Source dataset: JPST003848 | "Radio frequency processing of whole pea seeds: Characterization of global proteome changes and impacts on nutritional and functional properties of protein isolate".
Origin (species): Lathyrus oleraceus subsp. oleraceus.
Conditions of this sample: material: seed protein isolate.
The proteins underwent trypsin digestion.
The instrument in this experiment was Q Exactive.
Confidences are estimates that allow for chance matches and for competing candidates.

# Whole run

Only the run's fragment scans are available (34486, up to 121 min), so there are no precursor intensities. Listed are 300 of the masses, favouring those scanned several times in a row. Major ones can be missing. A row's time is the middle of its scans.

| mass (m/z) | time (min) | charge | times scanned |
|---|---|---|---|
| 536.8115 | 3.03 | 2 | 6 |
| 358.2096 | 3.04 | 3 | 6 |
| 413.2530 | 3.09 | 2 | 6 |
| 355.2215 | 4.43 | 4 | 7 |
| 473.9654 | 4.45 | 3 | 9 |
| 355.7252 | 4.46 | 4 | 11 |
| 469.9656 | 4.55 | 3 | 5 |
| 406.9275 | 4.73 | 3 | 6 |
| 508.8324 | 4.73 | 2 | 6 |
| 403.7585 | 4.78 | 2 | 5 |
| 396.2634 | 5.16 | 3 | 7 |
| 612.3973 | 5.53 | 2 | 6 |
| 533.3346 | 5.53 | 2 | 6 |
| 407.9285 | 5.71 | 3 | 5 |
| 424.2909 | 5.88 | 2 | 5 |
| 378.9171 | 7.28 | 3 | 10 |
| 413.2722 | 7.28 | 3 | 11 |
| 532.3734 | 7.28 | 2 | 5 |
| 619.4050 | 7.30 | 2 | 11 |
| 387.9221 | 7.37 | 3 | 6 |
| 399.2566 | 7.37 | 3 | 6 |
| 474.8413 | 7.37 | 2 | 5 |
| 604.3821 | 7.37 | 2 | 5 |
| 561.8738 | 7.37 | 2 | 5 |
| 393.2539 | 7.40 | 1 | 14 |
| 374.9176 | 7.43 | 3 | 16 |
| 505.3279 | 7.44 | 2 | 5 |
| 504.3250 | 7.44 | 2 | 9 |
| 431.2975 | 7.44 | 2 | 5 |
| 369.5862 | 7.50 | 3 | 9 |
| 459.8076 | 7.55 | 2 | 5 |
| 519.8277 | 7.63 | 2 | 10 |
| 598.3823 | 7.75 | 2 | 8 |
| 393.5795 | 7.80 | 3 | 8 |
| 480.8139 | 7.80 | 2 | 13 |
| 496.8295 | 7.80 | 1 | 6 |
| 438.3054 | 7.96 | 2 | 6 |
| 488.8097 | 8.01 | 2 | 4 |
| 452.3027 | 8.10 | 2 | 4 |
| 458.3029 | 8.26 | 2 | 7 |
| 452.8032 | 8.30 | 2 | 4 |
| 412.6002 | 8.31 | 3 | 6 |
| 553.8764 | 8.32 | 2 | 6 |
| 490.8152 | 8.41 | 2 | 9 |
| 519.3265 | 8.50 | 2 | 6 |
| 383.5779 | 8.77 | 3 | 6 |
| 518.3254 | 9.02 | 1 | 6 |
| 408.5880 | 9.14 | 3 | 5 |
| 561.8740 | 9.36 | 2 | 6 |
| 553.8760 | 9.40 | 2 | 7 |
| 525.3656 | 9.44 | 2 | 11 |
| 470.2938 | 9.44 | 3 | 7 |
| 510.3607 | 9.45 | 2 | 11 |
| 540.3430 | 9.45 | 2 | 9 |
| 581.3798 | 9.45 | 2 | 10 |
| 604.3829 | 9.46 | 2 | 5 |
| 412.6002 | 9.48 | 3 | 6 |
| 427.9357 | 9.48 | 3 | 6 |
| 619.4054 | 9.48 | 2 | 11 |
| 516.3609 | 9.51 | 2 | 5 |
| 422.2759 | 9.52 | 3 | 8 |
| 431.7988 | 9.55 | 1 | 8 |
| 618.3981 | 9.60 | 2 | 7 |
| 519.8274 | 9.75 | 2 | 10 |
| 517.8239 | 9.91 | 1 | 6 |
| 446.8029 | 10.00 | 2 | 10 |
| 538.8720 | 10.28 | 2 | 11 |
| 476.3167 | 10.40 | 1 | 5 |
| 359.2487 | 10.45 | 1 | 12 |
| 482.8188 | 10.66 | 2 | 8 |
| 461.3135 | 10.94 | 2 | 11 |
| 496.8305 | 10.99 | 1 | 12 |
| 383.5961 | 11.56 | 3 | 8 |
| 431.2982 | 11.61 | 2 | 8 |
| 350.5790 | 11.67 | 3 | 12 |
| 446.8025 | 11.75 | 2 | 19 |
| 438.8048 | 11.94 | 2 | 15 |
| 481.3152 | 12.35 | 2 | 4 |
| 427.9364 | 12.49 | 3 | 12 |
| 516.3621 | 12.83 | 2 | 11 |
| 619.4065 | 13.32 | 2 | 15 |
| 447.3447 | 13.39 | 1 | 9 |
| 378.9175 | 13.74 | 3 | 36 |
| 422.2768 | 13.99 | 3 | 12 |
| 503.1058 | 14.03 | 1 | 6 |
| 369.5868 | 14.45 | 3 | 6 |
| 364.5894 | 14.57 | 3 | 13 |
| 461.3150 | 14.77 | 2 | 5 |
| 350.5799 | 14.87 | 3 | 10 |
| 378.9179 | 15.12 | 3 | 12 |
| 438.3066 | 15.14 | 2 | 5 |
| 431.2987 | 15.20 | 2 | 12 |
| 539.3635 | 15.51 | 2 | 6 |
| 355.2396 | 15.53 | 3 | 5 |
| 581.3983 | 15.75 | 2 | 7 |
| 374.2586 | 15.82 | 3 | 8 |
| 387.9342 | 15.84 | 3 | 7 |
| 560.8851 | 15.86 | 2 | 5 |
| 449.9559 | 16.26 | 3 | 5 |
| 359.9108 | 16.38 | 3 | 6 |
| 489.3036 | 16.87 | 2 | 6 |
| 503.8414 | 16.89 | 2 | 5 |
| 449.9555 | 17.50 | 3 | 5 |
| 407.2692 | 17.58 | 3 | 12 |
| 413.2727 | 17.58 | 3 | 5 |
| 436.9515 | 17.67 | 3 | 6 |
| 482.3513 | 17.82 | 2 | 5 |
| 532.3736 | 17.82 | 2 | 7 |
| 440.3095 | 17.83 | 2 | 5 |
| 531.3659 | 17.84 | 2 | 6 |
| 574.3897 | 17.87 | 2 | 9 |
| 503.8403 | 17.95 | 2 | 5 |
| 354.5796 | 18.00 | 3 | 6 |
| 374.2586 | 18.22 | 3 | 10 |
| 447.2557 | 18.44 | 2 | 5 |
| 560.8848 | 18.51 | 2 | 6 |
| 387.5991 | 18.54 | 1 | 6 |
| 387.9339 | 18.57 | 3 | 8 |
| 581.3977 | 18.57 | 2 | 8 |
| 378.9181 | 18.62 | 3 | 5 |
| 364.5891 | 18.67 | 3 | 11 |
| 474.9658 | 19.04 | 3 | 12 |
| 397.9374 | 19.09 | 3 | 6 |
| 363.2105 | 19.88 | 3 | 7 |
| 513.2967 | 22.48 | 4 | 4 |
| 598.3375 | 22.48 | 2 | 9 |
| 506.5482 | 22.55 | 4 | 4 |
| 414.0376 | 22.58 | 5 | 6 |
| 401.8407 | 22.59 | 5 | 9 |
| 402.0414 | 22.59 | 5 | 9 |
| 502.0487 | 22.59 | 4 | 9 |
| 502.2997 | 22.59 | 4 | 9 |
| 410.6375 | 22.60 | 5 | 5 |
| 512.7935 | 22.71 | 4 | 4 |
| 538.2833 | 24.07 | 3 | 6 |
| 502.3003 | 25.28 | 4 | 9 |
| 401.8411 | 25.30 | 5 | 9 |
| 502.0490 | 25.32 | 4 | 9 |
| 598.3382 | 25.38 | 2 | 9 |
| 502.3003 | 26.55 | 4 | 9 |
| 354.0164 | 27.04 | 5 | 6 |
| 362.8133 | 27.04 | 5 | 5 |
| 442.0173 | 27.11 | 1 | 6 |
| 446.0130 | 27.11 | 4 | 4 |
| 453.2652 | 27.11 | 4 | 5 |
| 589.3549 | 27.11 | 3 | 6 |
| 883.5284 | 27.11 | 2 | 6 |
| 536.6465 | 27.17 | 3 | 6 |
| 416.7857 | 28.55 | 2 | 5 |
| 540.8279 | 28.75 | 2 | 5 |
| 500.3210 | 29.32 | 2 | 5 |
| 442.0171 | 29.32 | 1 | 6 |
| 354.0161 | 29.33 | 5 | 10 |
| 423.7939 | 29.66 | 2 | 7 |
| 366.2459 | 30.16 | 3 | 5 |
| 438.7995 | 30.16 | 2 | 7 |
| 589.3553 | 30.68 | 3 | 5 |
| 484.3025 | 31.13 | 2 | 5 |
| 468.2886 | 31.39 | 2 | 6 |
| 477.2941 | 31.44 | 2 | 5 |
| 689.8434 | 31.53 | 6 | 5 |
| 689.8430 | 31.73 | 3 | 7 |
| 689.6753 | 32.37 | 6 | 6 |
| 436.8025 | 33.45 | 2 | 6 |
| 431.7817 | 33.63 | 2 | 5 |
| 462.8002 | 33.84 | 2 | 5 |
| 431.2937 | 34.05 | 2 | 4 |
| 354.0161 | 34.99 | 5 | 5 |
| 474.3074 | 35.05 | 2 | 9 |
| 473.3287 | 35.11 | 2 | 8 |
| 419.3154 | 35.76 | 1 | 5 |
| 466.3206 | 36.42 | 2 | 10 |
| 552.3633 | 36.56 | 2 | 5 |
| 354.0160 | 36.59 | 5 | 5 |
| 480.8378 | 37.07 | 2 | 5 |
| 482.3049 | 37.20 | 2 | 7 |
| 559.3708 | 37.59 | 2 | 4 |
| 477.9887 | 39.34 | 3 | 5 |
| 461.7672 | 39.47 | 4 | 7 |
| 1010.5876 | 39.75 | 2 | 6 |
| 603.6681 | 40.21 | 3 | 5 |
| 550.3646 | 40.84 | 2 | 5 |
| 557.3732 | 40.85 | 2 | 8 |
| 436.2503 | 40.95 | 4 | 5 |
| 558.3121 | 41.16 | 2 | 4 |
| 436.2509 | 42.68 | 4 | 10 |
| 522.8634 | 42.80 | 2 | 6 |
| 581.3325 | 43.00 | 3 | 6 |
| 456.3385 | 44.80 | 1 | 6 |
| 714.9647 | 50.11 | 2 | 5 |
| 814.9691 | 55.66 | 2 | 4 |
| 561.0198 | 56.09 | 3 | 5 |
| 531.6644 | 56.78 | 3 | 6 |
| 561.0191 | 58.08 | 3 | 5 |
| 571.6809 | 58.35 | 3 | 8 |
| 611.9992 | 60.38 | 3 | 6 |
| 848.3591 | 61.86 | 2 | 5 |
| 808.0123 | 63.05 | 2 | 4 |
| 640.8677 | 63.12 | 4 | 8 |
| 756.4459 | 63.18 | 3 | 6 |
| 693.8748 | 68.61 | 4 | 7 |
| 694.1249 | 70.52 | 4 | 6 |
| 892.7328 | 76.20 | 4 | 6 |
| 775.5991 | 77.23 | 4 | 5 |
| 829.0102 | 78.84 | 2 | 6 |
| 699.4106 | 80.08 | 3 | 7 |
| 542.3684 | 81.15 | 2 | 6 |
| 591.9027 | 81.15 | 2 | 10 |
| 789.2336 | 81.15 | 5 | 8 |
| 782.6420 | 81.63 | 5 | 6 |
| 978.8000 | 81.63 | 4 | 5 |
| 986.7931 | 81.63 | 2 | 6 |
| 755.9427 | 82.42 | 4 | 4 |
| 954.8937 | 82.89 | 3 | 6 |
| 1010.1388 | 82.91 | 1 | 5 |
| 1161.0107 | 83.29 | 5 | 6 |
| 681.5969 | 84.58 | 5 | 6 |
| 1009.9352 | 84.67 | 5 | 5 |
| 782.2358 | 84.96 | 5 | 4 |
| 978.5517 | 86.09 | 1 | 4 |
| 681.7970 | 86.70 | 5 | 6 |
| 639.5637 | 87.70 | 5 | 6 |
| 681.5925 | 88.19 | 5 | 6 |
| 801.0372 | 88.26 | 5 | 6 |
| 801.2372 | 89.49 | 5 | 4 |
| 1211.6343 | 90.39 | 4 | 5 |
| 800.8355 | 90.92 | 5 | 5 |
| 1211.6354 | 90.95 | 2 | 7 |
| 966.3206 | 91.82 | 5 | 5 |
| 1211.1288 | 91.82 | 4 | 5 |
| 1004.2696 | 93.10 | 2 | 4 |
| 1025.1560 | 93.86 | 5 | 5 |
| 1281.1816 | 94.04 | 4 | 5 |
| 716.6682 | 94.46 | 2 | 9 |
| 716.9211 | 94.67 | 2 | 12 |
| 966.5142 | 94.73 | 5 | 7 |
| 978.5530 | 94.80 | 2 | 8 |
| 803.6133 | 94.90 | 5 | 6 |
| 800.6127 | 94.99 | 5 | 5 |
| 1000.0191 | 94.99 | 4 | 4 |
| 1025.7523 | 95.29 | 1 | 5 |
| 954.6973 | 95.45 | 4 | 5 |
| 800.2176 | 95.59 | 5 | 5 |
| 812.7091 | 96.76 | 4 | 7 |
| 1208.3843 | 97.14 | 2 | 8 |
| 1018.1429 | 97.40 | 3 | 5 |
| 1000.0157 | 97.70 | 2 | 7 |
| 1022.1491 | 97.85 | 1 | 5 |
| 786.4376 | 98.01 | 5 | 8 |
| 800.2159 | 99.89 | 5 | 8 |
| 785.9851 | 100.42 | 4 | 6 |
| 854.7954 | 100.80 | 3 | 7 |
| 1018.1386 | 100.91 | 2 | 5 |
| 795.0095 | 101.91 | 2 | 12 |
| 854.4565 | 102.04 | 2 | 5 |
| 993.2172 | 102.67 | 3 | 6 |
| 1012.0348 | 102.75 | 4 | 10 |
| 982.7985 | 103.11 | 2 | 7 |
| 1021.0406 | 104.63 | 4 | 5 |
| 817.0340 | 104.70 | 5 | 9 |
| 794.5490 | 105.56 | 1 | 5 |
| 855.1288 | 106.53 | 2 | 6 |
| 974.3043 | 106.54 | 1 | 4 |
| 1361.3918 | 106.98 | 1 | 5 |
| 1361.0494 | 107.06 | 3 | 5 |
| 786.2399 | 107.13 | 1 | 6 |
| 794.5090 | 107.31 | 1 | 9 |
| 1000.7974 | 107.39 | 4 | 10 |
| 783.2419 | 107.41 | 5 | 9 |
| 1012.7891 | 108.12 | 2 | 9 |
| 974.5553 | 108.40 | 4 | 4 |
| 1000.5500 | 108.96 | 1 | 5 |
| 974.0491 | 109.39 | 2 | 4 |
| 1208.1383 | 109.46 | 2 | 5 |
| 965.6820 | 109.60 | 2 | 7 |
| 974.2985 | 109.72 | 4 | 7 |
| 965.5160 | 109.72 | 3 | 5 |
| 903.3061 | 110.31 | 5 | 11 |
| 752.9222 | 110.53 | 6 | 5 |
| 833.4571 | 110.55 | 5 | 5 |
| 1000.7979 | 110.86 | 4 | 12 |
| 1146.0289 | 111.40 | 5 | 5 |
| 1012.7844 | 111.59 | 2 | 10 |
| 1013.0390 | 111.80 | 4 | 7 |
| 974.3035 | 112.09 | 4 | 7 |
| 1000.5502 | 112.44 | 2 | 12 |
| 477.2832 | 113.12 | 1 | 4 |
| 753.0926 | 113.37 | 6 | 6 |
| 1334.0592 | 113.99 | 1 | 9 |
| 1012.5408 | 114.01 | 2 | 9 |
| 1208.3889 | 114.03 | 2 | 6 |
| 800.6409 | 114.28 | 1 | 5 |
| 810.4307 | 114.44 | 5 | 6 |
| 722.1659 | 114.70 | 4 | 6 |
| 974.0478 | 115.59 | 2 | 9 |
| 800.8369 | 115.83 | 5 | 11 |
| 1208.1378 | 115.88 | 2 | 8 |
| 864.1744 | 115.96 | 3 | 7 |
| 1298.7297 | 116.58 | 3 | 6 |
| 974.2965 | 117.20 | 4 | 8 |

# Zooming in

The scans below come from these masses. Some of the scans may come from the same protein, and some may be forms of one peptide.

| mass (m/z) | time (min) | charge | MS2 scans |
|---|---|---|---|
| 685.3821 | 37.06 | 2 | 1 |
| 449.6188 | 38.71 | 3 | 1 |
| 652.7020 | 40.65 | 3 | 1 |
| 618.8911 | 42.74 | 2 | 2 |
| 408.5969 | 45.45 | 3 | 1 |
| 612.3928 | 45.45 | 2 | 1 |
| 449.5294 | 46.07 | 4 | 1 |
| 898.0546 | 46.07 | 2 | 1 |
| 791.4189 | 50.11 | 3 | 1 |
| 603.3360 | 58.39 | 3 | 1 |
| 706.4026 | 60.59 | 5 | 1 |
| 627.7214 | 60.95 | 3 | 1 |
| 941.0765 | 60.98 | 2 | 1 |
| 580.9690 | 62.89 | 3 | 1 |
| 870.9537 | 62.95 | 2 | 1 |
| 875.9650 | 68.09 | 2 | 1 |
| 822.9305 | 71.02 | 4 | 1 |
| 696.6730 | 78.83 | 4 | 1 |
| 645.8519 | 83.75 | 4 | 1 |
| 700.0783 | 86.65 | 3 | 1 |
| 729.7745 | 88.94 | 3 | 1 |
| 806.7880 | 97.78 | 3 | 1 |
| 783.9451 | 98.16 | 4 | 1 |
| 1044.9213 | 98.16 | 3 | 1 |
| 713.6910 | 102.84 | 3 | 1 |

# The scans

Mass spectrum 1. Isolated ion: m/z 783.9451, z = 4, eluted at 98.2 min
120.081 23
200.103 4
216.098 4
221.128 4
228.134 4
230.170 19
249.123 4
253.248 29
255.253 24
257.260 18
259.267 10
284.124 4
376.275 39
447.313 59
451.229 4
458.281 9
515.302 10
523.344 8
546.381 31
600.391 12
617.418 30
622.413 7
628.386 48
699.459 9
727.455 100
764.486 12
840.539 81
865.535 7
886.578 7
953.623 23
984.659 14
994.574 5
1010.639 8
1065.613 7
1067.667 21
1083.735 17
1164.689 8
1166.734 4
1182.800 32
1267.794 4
Potential peptides:
1. [+229.1629]-LDGLVIIGGVTSNTDAAQLAETFAVAK[+229.1629] - 99%
Explained peaks: b5 (727.455), b6 (840.539), y2 (447.313), b4 (628.386), y1 (376.275), y3 (546.381), y4 (617.418), b7 (953.623), imm. F (120.081), b9 (1067.667), tag ion (230.170), y4-NH3 (600.391), y5 (764.486), b3 (515.302), a5 (699.459), b2 (458.281), b8 (1010.639), y6 (865.535), y8 (1065.613), y7 (994.574), TF internal (249.123), IGG internal (228.134), b10 (1166.734), AQ internal (200.103), TF-CO internal (221.128), NT internal (216.098)

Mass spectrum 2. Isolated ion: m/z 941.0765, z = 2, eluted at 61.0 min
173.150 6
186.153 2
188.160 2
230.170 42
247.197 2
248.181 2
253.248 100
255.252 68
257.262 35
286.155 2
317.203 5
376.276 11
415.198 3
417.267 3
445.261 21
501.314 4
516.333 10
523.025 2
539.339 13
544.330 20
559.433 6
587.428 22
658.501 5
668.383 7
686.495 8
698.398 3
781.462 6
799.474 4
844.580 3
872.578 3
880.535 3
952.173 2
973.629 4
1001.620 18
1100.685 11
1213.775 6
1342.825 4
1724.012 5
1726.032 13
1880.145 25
Potential peptides:
1. [+229.1629]-K[+229.1629]VWEVIEYK[+229.1629] - 99%
Explained peaks: tag ion (230.170), b1 (587.428), b4 (1001.620), y2 (539.339), b5 (1100.685), y1 (376.276), b2 (686.495), y3 (668.383), a1 (559.433), y4 (781.462), b6 (1213.775), a2 (658.501), b4++ (501.314), b7 (1342.825), a4 (973.629), VWE internal (415.198), b3 (872.578), y5 (880.535), a3 (844.580)

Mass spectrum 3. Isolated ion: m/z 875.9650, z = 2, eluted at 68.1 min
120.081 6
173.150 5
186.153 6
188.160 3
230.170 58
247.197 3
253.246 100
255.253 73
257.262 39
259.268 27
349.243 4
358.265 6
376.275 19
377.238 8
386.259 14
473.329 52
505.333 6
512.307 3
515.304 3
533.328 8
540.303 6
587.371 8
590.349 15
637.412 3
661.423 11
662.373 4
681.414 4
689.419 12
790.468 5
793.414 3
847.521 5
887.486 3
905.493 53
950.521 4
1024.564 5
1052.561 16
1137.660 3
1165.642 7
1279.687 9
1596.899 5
Potential peptides:
1. [+229.1629]-FYFNPGDTGFK[+229.1629] - 90%
Explained peaks: tag ion (230.170), y1 (376.275), b1 (377.238), y2-H2O (505.333), imm. F (120.081), b2 (540.303), y1-H2O (358.265), a1 (349.243), y7 (950.521), y4 (681.414), a2 (512.307)

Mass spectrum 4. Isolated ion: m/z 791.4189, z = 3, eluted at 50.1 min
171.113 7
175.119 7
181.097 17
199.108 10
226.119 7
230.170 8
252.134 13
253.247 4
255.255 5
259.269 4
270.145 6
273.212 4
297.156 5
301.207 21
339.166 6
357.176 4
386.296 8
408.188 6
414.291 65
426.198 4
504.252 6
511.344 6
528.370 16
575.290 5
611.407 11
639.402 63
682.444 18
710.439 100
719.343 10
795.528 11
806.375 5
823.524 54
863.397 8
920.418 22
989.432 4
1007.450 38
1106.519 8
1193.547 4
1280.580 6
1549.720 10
Potential peptides:
1. [+229.1629]-ALPQAIPTASSVSGGSGSAGTGNR - 99%
Explained peaks: b5 (710.439), b2 (414.291), b4 (639.402), b6 (823.524), y12 (1007.450), y11 (920.418), b1 (301.207), a5 (682.444), PT-H2O internal (181.097), PTA-H2O internal (252.134), a4 (611.407), a6 (795.528), PT internal (199.108), y8 (719.343), y18 (1549.720), y10 (863.397), a2 (386.296), y13 (1106.519), tag ion (230.170), PQ internal (226.119), y1 (175.119), PT-CO internal (171.113), y15 (1280.580), y5 (504.252), b3 (511.344), PTA internal (270.145), y9 (806.375), y6 (575.290), PQA internal (297.156), PTAS internal (357.176), y12-H2O (989.432), a1 (273.212), y14 (1193.547)

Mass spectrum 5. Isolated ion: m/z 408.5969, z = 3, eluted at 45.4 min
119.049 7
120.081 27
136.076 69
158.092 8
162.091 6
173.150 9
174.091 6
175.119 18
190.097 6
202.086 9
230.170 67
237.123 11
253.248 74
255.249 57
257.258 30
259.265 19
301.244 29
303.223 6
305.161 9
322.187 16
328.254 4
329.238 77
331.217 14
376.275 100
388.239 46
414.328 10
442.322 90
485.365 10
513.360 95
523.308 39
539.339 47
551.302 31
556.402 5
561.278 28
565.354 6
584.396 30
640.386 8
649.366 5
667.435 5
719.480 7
Potential peptides:
1. [+229.1629]-VLAATYK[+229.1629] - 99%
Explained peaks: y1 (376.275), b3 (513.360), b2 (442.322), b1 (329.238), imm. Y (136.076), tag ion (230.170), y2 (539.339), b4 (584.396), a1 (301.244), a2 (414.328), a3 (485.365), y3 (640.386), a4 (556.402), b5-H2O (667.435)

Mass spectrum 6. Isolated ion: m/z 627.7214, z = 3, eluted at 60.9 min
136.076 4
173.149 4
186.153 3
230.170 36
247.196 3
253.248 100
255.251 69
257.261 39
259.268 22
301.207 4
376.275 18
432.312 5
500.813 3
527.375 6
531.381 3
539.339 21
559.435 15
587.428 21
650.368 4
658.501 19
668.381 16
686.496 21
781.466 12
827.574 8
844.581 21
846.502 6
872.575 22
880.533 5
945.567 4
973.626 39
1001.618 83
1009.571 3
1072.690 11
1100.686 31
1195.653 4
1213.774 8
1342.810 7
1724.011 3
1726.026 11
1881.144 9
Same neutral mass as scan 2, at another charge and at about the same time. The peaks in common include that scan's b5, b6, b7, y1, y2, y3, y4 and y5.
Potential peptides:
1. [+229.1629]-K[+229.1629]VWEVIEYK[+229.1629] - 99%
Explained peaks: b4 (1001.618), a4 (973.626), tag ion (230.170), b5 (1100.686), b3 (872.575), b2 (686.496), b1 (587.428), a3 (844.581), y2 (539.339), a2 (658.501), y1 (376.275), y3 (668.381), a1 (559.435), y4 (781.466), a5 (1072.690), precursor (1881.144), b6 (1213.774), b7 (1342.810), y5 (880.533), y7 (1195.653), imm. Y (136.076), y3-H2O (650.368), y6 (1009.571)

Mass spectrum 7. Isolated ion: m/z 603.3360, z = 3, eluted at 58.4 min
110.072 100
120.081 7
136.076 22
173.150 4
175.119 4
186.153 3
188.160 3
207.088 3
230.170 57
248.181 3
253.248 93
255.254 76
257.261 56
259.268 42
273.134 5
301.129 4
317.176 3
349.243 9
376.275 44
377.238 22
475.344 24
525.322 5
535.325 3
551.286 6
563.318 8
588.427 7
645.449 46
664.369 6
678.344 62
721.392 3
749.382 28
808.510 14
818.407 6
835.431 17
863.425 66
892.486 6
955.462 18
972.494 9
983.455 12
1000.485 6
Potential peptides:
1. [+229.1629]-FWDANHYGLVK[+229.1629] - 99%
Explained peaks: imm. H (110.072), b5 (863.425), b3 (678.344), tag ion (230.170), y4 (645.449), y1 (376.275), b4 (749.382), y2 (475.344), b1 (377.238), imm. Y (136.076), a5 (835.431), y5 (808.510), b6-NH3 (983.455), a6 (972.494), a1 (349.243), b2 (563.318), imm. F (120.081), y3 (588.427), b6 (1000.485), HY-CO internal (273.134), HY internal (301.129), a2 (535.325)

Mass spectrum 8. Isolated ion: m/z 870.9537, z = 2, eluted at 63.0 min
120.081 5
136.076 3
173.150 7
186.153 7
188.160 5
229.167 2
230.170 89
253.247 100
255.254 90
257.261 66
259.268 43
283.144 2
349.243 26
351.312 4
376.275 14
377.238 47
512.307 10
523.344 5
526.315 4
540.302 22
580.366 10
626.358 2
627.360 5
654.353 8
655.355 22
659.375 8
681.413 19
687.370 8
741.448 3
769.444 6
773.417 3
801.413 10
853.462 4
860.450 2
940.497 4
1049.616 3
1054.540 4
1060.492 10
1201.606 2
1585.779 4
Potential peptides:
1. [+229.1629]-FYFNSGDTGFK[+229.1629] - 99%
Explained peaks: tag ion (230.170), b1 (377.238), a1 (349.243), b2 (540.302), y4 (681.413), y1 (376.275), y3 (580.366), a2 (512.307), b7 (1060.492), b4 (801.413), a3 (659.375), b3 (687.370), y2 (523.344), imm. F (120.081), y8 (1054.540), y6 (853.462), y7 (940.497), a4 (773.417), imm. Y (136.076), y9 (1201.606)

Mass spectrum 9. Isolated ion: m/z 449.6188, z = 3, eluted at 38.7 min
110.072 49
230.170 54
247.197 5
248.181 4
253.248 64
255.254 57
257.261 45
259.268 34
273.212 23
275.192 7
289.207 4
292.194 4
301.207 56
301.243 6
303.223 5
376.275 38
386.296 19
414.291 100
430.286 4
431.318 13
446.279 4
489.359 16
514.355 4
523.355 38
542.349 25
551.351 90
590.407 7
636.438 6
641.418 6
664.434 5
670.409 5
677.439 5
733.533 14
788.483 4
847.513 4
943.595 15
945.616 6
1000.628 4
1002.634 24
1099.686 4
Potential peptides:
1. [+229.1629]-ALQQSTLK[+229.1629] - 99%
Explained peaks: b2 (414.291), b1 (301.207), tag ion (230.170), y1 (376.275), b3 (542.349), a1 (273.212), a2 (386.296), y2 (489.359), y3 (590.407), y4 (677.439), b4 (670.409), a3 (514.355)

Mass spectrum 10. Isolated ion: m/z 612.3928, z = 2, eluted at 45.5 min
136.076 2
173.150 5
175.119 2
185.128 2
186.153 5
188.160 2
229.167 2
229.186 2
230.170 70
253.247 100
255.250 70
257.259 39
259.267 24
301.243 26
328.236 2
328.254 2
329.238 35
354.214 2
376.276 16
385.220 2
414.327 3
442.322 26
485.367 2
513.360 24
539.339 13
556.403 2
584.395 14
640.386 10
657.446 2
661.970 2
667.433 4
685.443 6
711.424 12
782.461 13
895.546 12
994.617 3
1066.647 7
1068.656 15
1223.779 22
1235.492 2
The same neutral mass as scan 5, in a different charge state and at about the same time. The peaks in common include scan 5's b1, b2, b3, b4, y1, y2 and y3.
Potential peptides:
1. [+229.1629]-VLAATYK[+229.1629] - 99%
Explained peaks: tag ion (230.170), b1 (329.238), b2 (442.322), a1 (301.243), b3 (513.360), precursor (1223.779), y1 (376.276), b4 (584.395), y2 (539.339), y5 (782.461), y6 (895.546), y4 (711.424), y3 (640.386), b5 (685.443), b5-H2O (667.433), a2 (414.327), a3 (485.367), a5 (657.446), a4 (556.403), imm. Y (136.076)

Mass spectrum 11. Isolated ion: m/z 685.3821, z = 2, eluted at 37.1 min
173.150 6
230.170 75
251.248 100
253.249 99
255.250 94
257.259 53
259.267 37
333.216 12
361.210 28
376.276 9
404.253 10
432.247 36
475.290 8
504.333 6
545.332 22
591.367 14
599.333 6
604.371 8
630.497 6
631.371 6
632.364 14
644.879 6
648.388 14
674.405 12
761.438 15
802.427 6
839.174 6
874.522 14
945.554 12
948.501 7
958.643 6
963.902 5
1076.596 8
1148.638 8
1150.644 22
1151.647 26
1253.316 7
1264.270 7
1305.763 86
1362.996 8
Potential peptides:
1. [+229.1629]-MALSM[+15.9949]SQK[+229.1629] - 99%
Explained peaks: tag ion (230.170), b2 (432.247), b1 (361.210), b3 (545.332), y5-CH4SO (761.438), b4 (632.364), y6-CH4SO (874.522), y3 (591.367), a1 (333.216), y7-CH4SO (945.554), y4-CH4SO (674.405), a2 (404.253), y1 (376.276), a4 (604.371), y2 (504.333)

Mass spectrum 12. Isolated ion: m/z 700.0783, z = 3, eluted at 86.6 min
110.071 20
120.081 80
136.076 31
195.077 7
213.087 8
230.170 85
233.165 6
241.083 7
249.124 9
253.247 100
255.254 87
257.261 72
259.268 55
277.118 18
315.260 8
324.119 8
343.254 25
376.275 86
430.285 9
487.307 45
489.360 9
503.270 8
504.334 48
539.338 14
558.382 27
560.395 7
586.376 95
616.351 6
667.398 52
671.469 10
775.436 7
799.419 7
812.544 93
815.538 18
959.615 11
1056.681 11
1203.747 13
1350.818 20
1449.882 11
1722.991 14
Potential peptides:
1. [+229.1629]-LSGVILFEETLYQK[+229.1629] - 99%
Explained peaks: b4 (586.376), b6 (812.544), y1 (376.275), tag ion (230.170), imm. F (120.081), y3 (667.398), y2 (504.334), b3 (487.307), imm. Y (136.076), a4 (558.382), b1 (343.254), FE internal (277.118), b7 (959.615), FE-CO internal (249.124), b2 (430.285), a1 (315.260)

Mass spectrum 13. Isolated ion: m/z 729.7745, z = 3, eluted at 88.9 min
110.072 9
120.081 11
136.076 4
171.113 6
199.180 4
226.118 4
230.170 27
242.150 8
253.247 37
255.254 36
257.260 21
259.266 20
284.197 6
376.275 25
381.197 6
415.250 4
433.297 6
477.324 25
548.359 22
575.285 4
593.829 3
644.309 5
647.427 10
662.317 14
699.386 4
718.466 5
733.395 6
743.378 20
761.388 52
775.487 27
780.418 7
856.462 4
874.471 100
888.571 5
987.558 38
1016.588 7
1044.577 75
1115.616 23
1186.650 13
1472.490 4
Potential peptides:
1. [+229.1629]-ESESVLLGAAILGAVATK[+229.1629] - 99%
Explained peaks: b6 (874.471), b8 (1044.577), b5 (761.388), b7 (987.558), tag ion (230.170), y6 (775.487), y1 (376.275), y2 (477.324), b9 (1115.616), y3 (548.359), b5-H2O (743.378), b4 (662.317), b10 (1186.650), y4 (647.427), LGA internal (242.150), a8 (1016.588), LLG internal (284.197), a5 (733.395), LG internal (171.113), y5 (718.466), y7 (888.571), b4-H2O (644.309), b6-H2O (856.462), b3 (575.285)

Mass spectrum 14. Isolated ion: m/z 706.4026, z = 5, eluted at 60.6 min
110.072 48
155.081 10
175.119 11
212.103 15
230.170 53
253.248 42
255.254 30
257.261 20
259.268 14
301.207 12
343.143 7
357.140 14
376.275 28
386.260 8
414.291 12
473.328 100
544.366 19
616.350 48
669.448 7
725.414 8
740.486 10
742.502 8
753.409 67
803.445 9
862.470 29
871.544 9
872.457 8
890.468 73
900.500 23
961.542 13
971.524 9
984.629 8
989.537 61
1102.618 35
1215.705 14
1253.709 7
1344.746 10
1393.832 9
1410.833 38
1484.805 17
Potential peptides:
1. [+229.1629]-ALSDHHVILEGTLLK[+229.1629]PNMVTPGSDAPK[+229.1629] - 99%
Explained peaks: y2 (473.328), b6 (890.468), b5 (753.409), b7 (989.537), tag ion (230.170), imm. H (110.072), b4 (616.350), b8 (1102.618), a6 (862.470), y1 (376.275), y7 (900.500), y3 (544.366), b12-H2O (1484.805), PN internal (212.103), b9 (1215.705), PGSD internal (357.140), a7 (961.542), b2 (414.291), b1 (301.207), PG internal (155.081), b10 (1344.746), y6 (803.445), b7-H2O (971.524), b6-H2O (872.457), a5 (725.414), PNM internal (343.143)

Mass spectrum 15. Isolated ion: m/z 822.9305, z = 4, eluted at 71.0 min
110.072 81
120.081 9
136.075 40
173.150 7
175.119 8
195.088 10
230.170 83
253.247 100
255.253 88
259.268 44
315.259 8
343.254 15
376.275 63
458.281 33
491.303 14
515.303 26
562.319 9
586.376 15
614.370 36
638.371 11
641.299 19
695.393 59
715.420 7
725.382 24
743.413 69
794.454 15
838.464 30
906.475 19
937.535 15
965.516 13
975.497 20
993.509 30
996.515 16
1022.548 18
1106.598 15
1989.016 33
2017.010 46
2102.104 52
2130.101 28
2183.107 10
Potential peptides:
1. [+229.1629]-LDGVEYSLPLNRPPC[+45.9877]SLHGGNVGFDK[+229.1629] - 90%
Explained peaks: tag ion (230.170), imm. H (110.072), b5 (743.413), y1 (376.275), y4 (695.393), a17 (2102.104), b16 (2017.010), imm. Y (136.075), b4 (614.370), a16 (1989.016), b2 (458.281), b7 (993.509), b17 (2130.101), b3 (515.303), b7-H2O (975.497), b6 (906.475), y8 (1022.548), b8 (1106.598), y5 (794.454), b1 (343.254), a4 (586.376), y2 (491.303), a7 (965.516), y3 (638.371), y18 (2183.107), HG internal (195.088), imm. F (120.081), a1 (315.259), a5 (715.420)

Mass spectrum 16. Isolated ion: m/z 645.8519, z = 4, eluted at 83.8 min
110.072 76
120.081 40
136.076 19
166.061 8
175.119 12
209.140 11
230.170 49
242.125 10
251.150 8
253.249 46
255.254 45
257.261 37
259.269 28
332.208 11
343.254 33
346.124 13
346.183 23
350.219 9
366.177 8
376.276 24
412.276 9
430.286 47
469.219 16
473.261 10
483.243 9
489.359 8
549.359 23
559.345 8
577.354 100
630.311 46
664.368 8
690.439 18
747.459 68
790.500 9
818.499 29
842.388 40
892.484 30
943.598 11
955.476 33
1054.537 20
Potential peptides:
1. [+229.1629]-LSFLGALTEDIHVLPDFHGNR - 99%
Explained peaks: b3 (577.354), imm. H (110.072), b5 (747.459), tag ion (230.170), b2 (430.286), y5 (630.311), imm. F (120.081), y7 (842.388), b1 (343.254), y8 (955.476), b6 (818.499), a3 (549.359), y3 (346.183), y9 (1054.537), b4 (690.439), TED internal (346.124), y1 (175.119), y4++ (242.125), y4 (483.243), IHV internal (350.219), b2-H2O (412.276), a6 (790.500), DIH internal (366.177), IH internal (251.150), b3-H2O (559.345)

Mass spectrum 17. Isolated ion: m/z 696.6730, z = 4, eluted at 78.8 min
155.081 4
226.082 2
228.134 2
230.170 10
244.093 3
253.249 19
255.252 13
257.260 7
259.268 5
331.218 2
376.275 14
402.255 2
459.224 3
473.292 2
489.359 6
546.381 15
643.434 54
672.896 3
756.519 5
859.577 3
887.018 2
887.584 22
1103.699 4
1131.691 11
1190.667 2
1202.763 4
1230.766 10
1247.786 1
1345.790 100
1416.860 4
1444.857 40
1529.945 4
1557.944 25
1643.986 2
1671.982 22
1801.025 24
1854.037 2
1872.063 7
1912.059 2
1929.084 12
Potential peptides:
1. [+229.1629]-TAAGK[+229.1629]PFVDVLNEAGVLPGIK[+229.1629] - 99%
Explained peaks: b9 (1345.790), y4 (643.434), b10 (1444.857), b11 (1557.944), b13 (1801.025), b12 (1671.982), y3 (546.381), y1 (376.275), b15 (1929.084), b7 (1131.691), tag ion (230.170), b8 (1230.766), b14 (1872.063), y2 (489.359), y5 (756.519), a7 (1103.699), a11 (1529.945), a8 (1202.763), a10 (1416.860), PG internal (155.081), PFVD internal (459.224), NE internal (244.093), a12 (1643.986), b15-NH3 (1912.059), b1 (331.218), b3 (473.292), b2 (402.255), NE-H2O internal (226.082), LN internal (228.134), b14-H2O (1854.037)

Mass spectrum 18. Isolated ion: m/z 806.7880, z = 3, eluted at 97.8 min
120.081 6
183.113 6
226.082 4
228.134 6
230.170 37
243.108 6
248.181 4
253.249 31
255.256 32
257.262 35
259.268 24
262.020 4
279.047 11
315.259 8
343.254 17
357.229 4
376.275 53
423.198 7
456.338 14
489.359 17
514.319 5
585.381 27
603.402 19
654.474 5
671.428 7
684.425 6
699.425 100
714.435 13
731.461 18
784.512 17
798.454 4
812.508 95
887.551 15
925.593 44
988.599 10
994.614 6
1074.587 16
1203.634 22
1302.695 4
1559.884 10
Potential peptides:
1. [+229.1629]-LLENILC[+45.9877]EVQTGVQNIK[+229.1629] - 90%
Explained peaks: b4 (699.425), b5 (812.508), y1 (376.275), b6 (925.593), tag ion (230.170), b3 (585.381), b8 (1203.634), y3 (603.402), y4 (731.461), a5 (784.512), b1 (343.254), y2 (489.359), b7 (1074.587), y6 (887.551), b2 (456.338), y4-NH3 (714.435), C[+45.9877]E internal (279.047), y7 (988.599), a1 (315.259), a4 (671.428), NI internal (228.134), QN internal (243.108), b9 (1302.695)

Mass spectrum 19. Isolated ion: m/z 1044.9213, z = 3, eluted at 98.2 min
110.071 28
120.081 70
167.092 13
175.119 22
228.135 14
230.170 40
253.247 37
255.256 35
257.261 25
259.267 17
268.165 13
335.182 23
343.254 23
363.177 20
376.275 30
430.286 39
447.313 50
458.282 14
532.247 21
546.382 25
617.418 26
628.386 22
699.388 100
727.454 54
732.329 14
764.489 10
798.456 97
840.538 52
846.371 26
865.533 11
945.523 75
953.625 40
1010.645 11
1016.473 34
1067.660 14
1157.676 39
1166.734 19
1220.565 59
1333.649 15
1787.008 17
The same neutral mass as scan 1, in a different charge state and at about the same time. The peaks in common include that scan's b9, b10, y1, y2, y3, y4, y5 and y6.
Potential peptides:
1. [+229.1629]-LDGLVIIGGVTSNTDAAQLAETFAVAK[+229.1629] - 99%
Explained peaks: imm. F (120.081), b5 (727.454), b6 (840.538), y2 (447.313), b7 (953.625), tag ion (230.170), a2 (430.286), y1 (376.275), y4 (617.418), y3 (546.382), b1 (343.254), b4 (628.386), b10 (1166.734), b2 (458.282), IGG internal (228.135), b9 (1067.660), b8 (1010.645), y6 (865.533), y5 (764.489)

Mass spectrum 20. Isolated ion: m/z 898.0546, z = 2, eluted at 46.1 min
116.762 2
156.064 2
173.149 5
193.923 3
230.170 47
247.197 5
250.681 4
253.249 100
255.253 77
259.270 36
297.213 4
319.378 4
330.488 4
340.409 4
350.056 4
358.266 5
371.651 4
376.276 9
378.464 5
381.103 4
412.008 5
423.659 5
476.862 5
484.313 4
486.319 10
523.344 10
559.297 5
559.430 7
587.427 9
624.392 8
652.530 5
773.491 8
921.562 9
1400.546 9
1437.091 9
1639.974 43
Potential peptides:
1. [+229.1629]-K[+229.1629]GETPSITFK[+229.1629] - 90%
Explained peaks: tag ion (230.170), y2 (523.344), b1 (587.427), y6 (921.562), y1 (376.276), b3 (773.491), y3 (624.392), a1 (559.430), y1-H2O (358.266)

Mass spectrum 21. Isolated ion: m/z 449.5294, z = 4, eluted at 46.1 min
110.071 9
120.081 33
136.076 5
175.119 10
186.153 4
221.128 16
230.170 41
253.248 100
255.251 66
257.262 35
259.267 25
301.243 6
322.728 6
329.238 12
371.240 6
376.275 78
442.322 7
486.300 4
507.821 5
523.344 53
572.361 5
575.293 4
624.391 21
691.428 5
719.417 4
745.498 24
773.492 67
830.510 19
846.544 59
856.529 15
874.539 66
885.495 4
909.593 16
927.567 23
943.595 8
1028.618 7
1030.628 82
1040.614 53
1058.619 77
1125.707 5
Same neutral mass as scan 20, in a different charge state and at about the same time. Shared peaks include that scan's b3, y1, y2 and y3.
Potential peptides:
1. [+229.1629]-K[+229.1629]GETPSITFK[+229.1629] - 99%
Explained peaks: a6 (1030.628), y1 (376.275), b6 (1058.619), b3 (773.492), b4 (874.539), a4 (846.544), y2 (523.344), b6-H2O (1040.614), tag ion (230.170), imm. F (120.081), a3 (745.498), y3 (624.391), b4-H2O (856.529), b2++ (322.728), b5++ (486.300)

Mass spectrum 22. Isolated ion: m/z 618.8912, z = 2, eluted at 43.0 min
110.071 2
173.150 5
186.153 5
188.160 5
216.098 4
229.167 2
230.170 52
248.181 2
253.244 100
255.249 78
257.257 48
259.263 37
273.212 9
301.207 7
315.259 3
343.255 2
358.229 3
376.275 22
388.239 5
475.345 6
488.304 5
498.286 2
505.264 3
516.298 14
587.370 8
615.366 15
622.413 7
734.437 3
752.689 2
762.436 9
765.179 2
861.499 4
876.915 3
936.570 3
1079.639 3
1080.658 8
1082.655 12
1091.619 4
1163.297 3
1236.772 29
Potential peptides:
1. [+229.1629]-ASQVFVK[+229.1629] - 90%
Explained peaks: tag ion (230.170), precursor (1236.772), y1 (376.275), b4 (615.366), b3 (516.298), b5 (762.436), a1 (273.212), a4 (587.370), y3 (622.413), b1 (301.207), y2 (475.345), b2 (388.239), a3 (488.304), b6 (861.499), y6 (936.570), a5 (734.437), b3-H2O (498.286)

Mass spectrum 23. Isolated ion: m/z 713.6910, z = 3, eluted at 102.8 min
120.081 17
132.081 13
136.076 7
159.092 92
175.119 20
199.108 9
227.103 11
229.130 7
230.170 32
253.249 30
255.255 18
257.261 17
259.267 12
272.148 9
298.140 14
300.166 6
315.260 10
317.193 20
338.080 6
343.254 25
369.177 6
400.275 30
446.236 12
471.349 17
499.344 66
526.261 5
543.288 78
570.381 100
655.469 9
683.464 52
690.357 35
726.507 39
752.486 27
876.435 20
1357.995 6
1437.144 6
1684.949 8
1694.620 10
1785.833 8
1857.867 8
Potential peptides:
1. [+229.1629]-IGVAIC[+45.9877]WDQWFPEAAR as its M+2 isotope - 90%
Explained peaks: b4 (570.381), imm. W (159.092), y5 (543.288), b3 (499.344), b5 (683.464), y6 (690.357), tag ion (230.170), b2 (400.275), b1 (343.254), y3 (317.193), y1 (175.119), y7 (876.435), a3 (471.349), imm. F (120.081), PEA internal (298.140), y4 (446.236), PE internal (227.103), a1 (315.260), a5 (655.469), PE-CO internal (199.108), y5++ (272.148), y2-NH3 (229.130), PEAA internal (369.177), y3-NH3 (300.166), y5-NH3 (526.261)

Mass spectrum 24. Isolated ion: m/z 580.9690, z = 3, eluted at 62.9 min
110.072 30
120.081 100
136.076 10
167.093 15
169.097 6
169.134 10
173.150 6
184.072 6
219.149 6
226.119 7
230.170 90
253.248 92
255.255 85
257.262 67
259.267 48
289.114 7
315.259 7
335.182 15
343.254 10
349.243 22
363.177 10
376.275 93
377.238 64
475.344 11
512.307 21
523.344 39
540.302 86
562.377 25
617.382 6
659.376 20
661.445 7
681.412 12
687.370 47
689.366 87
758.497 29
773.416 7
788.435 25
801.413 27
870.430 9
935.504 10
Same neutral mass as scan 8, in a different charge state and at about the same time. Shared peaks include scan 8's b1, b2, b3, b4, y1, y2 and y4.
Potential peptides:
1. [+229.1629]-FYFNSGDTGFK[+229.1629] - 99%
Explained peaks: imm. F (120.081), y1 (376.275), tag ion (230.170), b2 (540.302), b1 (377.238), b3 (687.370), y2 (523.344), b4 (801.413), a1 (349.243), a2 (512.307), a3 (659.376), y4 (681.412), imm. Y (136.076), b5-H2O (870.430), a4 (773.416)

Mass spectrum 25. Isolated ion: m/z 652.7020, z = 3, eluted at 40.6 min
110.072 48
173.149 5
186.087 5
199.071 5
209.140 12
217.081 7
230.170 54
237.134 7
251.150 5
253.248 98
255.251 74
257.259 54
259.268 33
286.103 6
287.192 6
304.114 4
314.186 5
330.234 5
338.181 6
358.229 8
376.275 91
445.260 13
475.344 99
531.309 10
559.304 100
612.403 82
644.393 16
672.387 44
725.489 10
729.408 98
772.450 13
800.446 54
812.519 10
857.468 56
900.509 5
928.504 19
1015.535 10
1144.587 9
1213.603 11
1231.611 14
Potential peptides:
1. [+229.1629]-GASNLGAGASESLHVK[+229.1629] - 99%
Explained peaks: b4 (559.304), y2 (475.344), b6 (729.408), y1 (376.275), y3 (612.403), b8 (857.468), tag ion (230.170), b7 (800.446), imm. H (110.072), b5 (672.387), b9 (928.504), a5 (644.393), b12 (1231.611), a7 (772.450), b3 (445.260), HV-CO internal (209.140), b12-H2O (1213.603), b10 (1015.535), a4 (531.309), y5 (812.519), y4 (725.489), b11 (1144.587), b2 (358.229), HV internal (237.134), SE internal (217.081), SES-H2O internal (286.103), SLH internal (338.181), b1 (287.192), LH internal (251.150), GAG internal (186.087), a2 (330.234), SE-H2O internal (199.071), a9 (900.509), SES internal (304.114)

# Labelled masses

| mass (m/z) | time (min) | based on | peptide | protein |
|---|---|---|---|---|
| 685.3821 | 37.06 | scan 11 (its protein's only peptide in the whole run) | [+229.1629]-MALSM[+15.9949]SQK[+229.1629] | Protein FATTY ACID EXPORT 2, chloroplastic (A0A9D5AQ56) (rests on one peptide) |
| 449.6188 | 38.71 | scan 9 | [+229.1629]-ALQQSTLK[+229.1629] | Fructose-bisphosphate aldolase, cytoplasmic isozyme 2 (P46257) |
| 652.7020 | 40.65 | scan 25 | [+229.1629]-GASNLGAGASESLHVK[+229.1629] | Fructose-bisphosphate aldolase, cytoplasmic isozyme 2 (P46257) |
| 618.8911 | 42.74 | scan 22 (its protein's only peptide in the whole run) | [+229.1629]-ASQVFVK[+229.1629] | Pre-mRNA-processing factor 39 (A0A9D4XXB6) (rests on one peptide) |
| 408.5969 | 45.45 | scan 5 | [+229.1629]-VLAATYK[+229.1629] | Fructose-bisphosphate aldolase, cytoplasmic isozyme 2 (P46257) |
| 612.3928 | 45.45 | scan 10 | [+229.1629]-VLAATYK[+229.1629] | Fructose-bisphosphate aldolase, cytoplasmic isozyme 2 (P46257) |
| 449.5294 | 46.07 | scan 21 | [+229.1629]-K[+229.1629]GETPSITFK[+229.1629] | Aldose 1-epimerase (A0A9D4YN18) |
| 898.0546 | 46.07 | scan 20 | [+229.1629]-K[+229.1629]GETPSITFK[+229.1629] | Aldose 1-epimerase (A0A9D4YN18) |
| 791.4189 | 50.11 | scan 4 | [+229.1629]-ALPQAIPTASSVSGGSGSAGTGNR | DUF1421 domain-containing protein (A0A9D5GUN4) |
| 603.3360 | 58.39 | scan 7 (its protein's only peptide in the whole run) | [+229.1629]-FWDANHYGLVK[+229.1629] | Serine-threonine kinase receptor-associated protein (A0A9D4YMQ2) (rests on one peptide) |
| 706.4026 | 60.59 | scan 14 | [+229.1629]-ALSDHHVILEGTLLK[+229.1629]PNMVTPGSDAPK[+229.1629] | Fructose-bisphosphate aldolase, cytoplasmic isozyme 2 (P46257) |
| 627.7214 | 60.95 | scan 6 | [+229.1629]-K[+229.1629]VWEVIEYK[+229.1629] | Aldose 1-epimerase (A0A9D4YN18) |
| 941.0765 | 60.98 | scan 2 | [+229.1629]-K[+229.1629]VWEVIEYK[+229.1629] | Aldose 1-epimerase (A0A9D4YN18) |
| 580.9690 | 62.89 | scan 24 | [+229.1629]-FYFNSGDTGFK[+229.1629] | N-carbamoylputrescine amidase (A0A9D5BNQ5) |
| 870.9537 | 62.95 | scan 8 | [+229.1629]-FYFNSGDTGFK[+229.1629] | N-carbamoylputrescine amidase (A0A9D5BNQ5) |
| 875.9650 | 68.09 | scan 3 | [+229.1629]-FYFNPGDTGFK[+229.1629] | a variant or close relative of N-carbamoylputrescine amidase (A0A9D5BNQ5) |
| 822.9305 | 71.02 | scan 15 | [+229.1629]-LDGVEYSLPLNRPPC[+45.9877]SLHGGNVGFDK[+229.1629] | Aldose 1-epimerase (A0A9D4YN18) |
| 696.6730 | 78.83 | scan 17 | [+229.1629]-TAAGK[+229.1629]PFVDVLNEAGVLPGIK[+229.1629] | Fructose-bisphosphate aldolase, cytoplasmic isozyme 2 (P46257) |
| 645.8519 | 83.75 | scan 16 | [+229.1629]-LSFLGALTEDIHVLPDFHGNR | FGGY carbohydrate kinase domain-containing protein (A0A9D5AQ10) |
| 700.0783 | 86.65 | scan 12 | [+229.1629]-LSGVILFEETLYQK[+229.1629] | Fructose-bisphosphate aldolase, cytoplasmic isozyme 2 (P46257) |
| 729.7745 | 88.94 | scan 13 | [+229.1629]-ESESVLLGAAILGAVATK[+229.1629] | FGGY carbohydrate kinase domain-containing protein (A0A9D5AQ10) |
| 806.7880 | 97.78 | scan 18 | [+229.1629]-LLENILC[+45.9877]EVQTGVQNIK[+229.1629] | DUF1421 domain-containing protein (A0A9D5GUN4) |
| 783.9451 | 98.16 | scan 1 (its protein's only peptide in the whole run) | [+229.1629]-LDGLVIIGGVTSNTDAAQLAETFAVAK[+229.1629] | PFP-ALPHA (rests on one peptide) |
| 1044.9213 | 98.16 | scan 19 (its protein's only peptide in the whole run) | [+229.1629]-LDGLVIIGGVTSNTDAAQLAETFAVAK[+229.1629] | PFP-ALPHA (rests on one peptide) |
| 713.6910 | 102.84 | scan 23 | [+229.1629]-IGVAIC[+45.9877]WDQWFPEAAR as its M+2 isotope | N-carbamoylputrescine amidase (A0A9D5BNQ5) |

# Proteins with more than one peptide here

- Scans 2, 6, 15, 20 and 21: 3 peptides of Aldose 1-epimerase (KIW84_010805, A0A9D4YN18). These scans cover residues 80-124 of its 335 residues.
- Scans 3, 8, 23 and 24: 3 peptides of N-carbamoylputrescine amidase (KIW84_014776, A0A9D5BNQ5) or of its close relatives.
- Scans 4 and 18: 2 peptides of DUF1421 domain-containing protein (KIW84_011384, A0A9D5GUN4). These scans cover residues 187-203 and 480-503 of its 563 residues.
- Scans 5, 9, 10, 12, 14, 17 and 25: 6 peptides of Fructose-bisphosphate aldolase, cytoplasmic isozyme 2 (P46257). These scans cover residues 70-104, 205-238, 300-307 and 340-355 of its 359 residues.
- Scans 13 and 16: 2 peptides of FGGY carbohydrate kinase domain-containing protein (KIW84_040398, A0A9D5AQ10). These scans cover residues 410-430 and 515-532 of its 589 residues.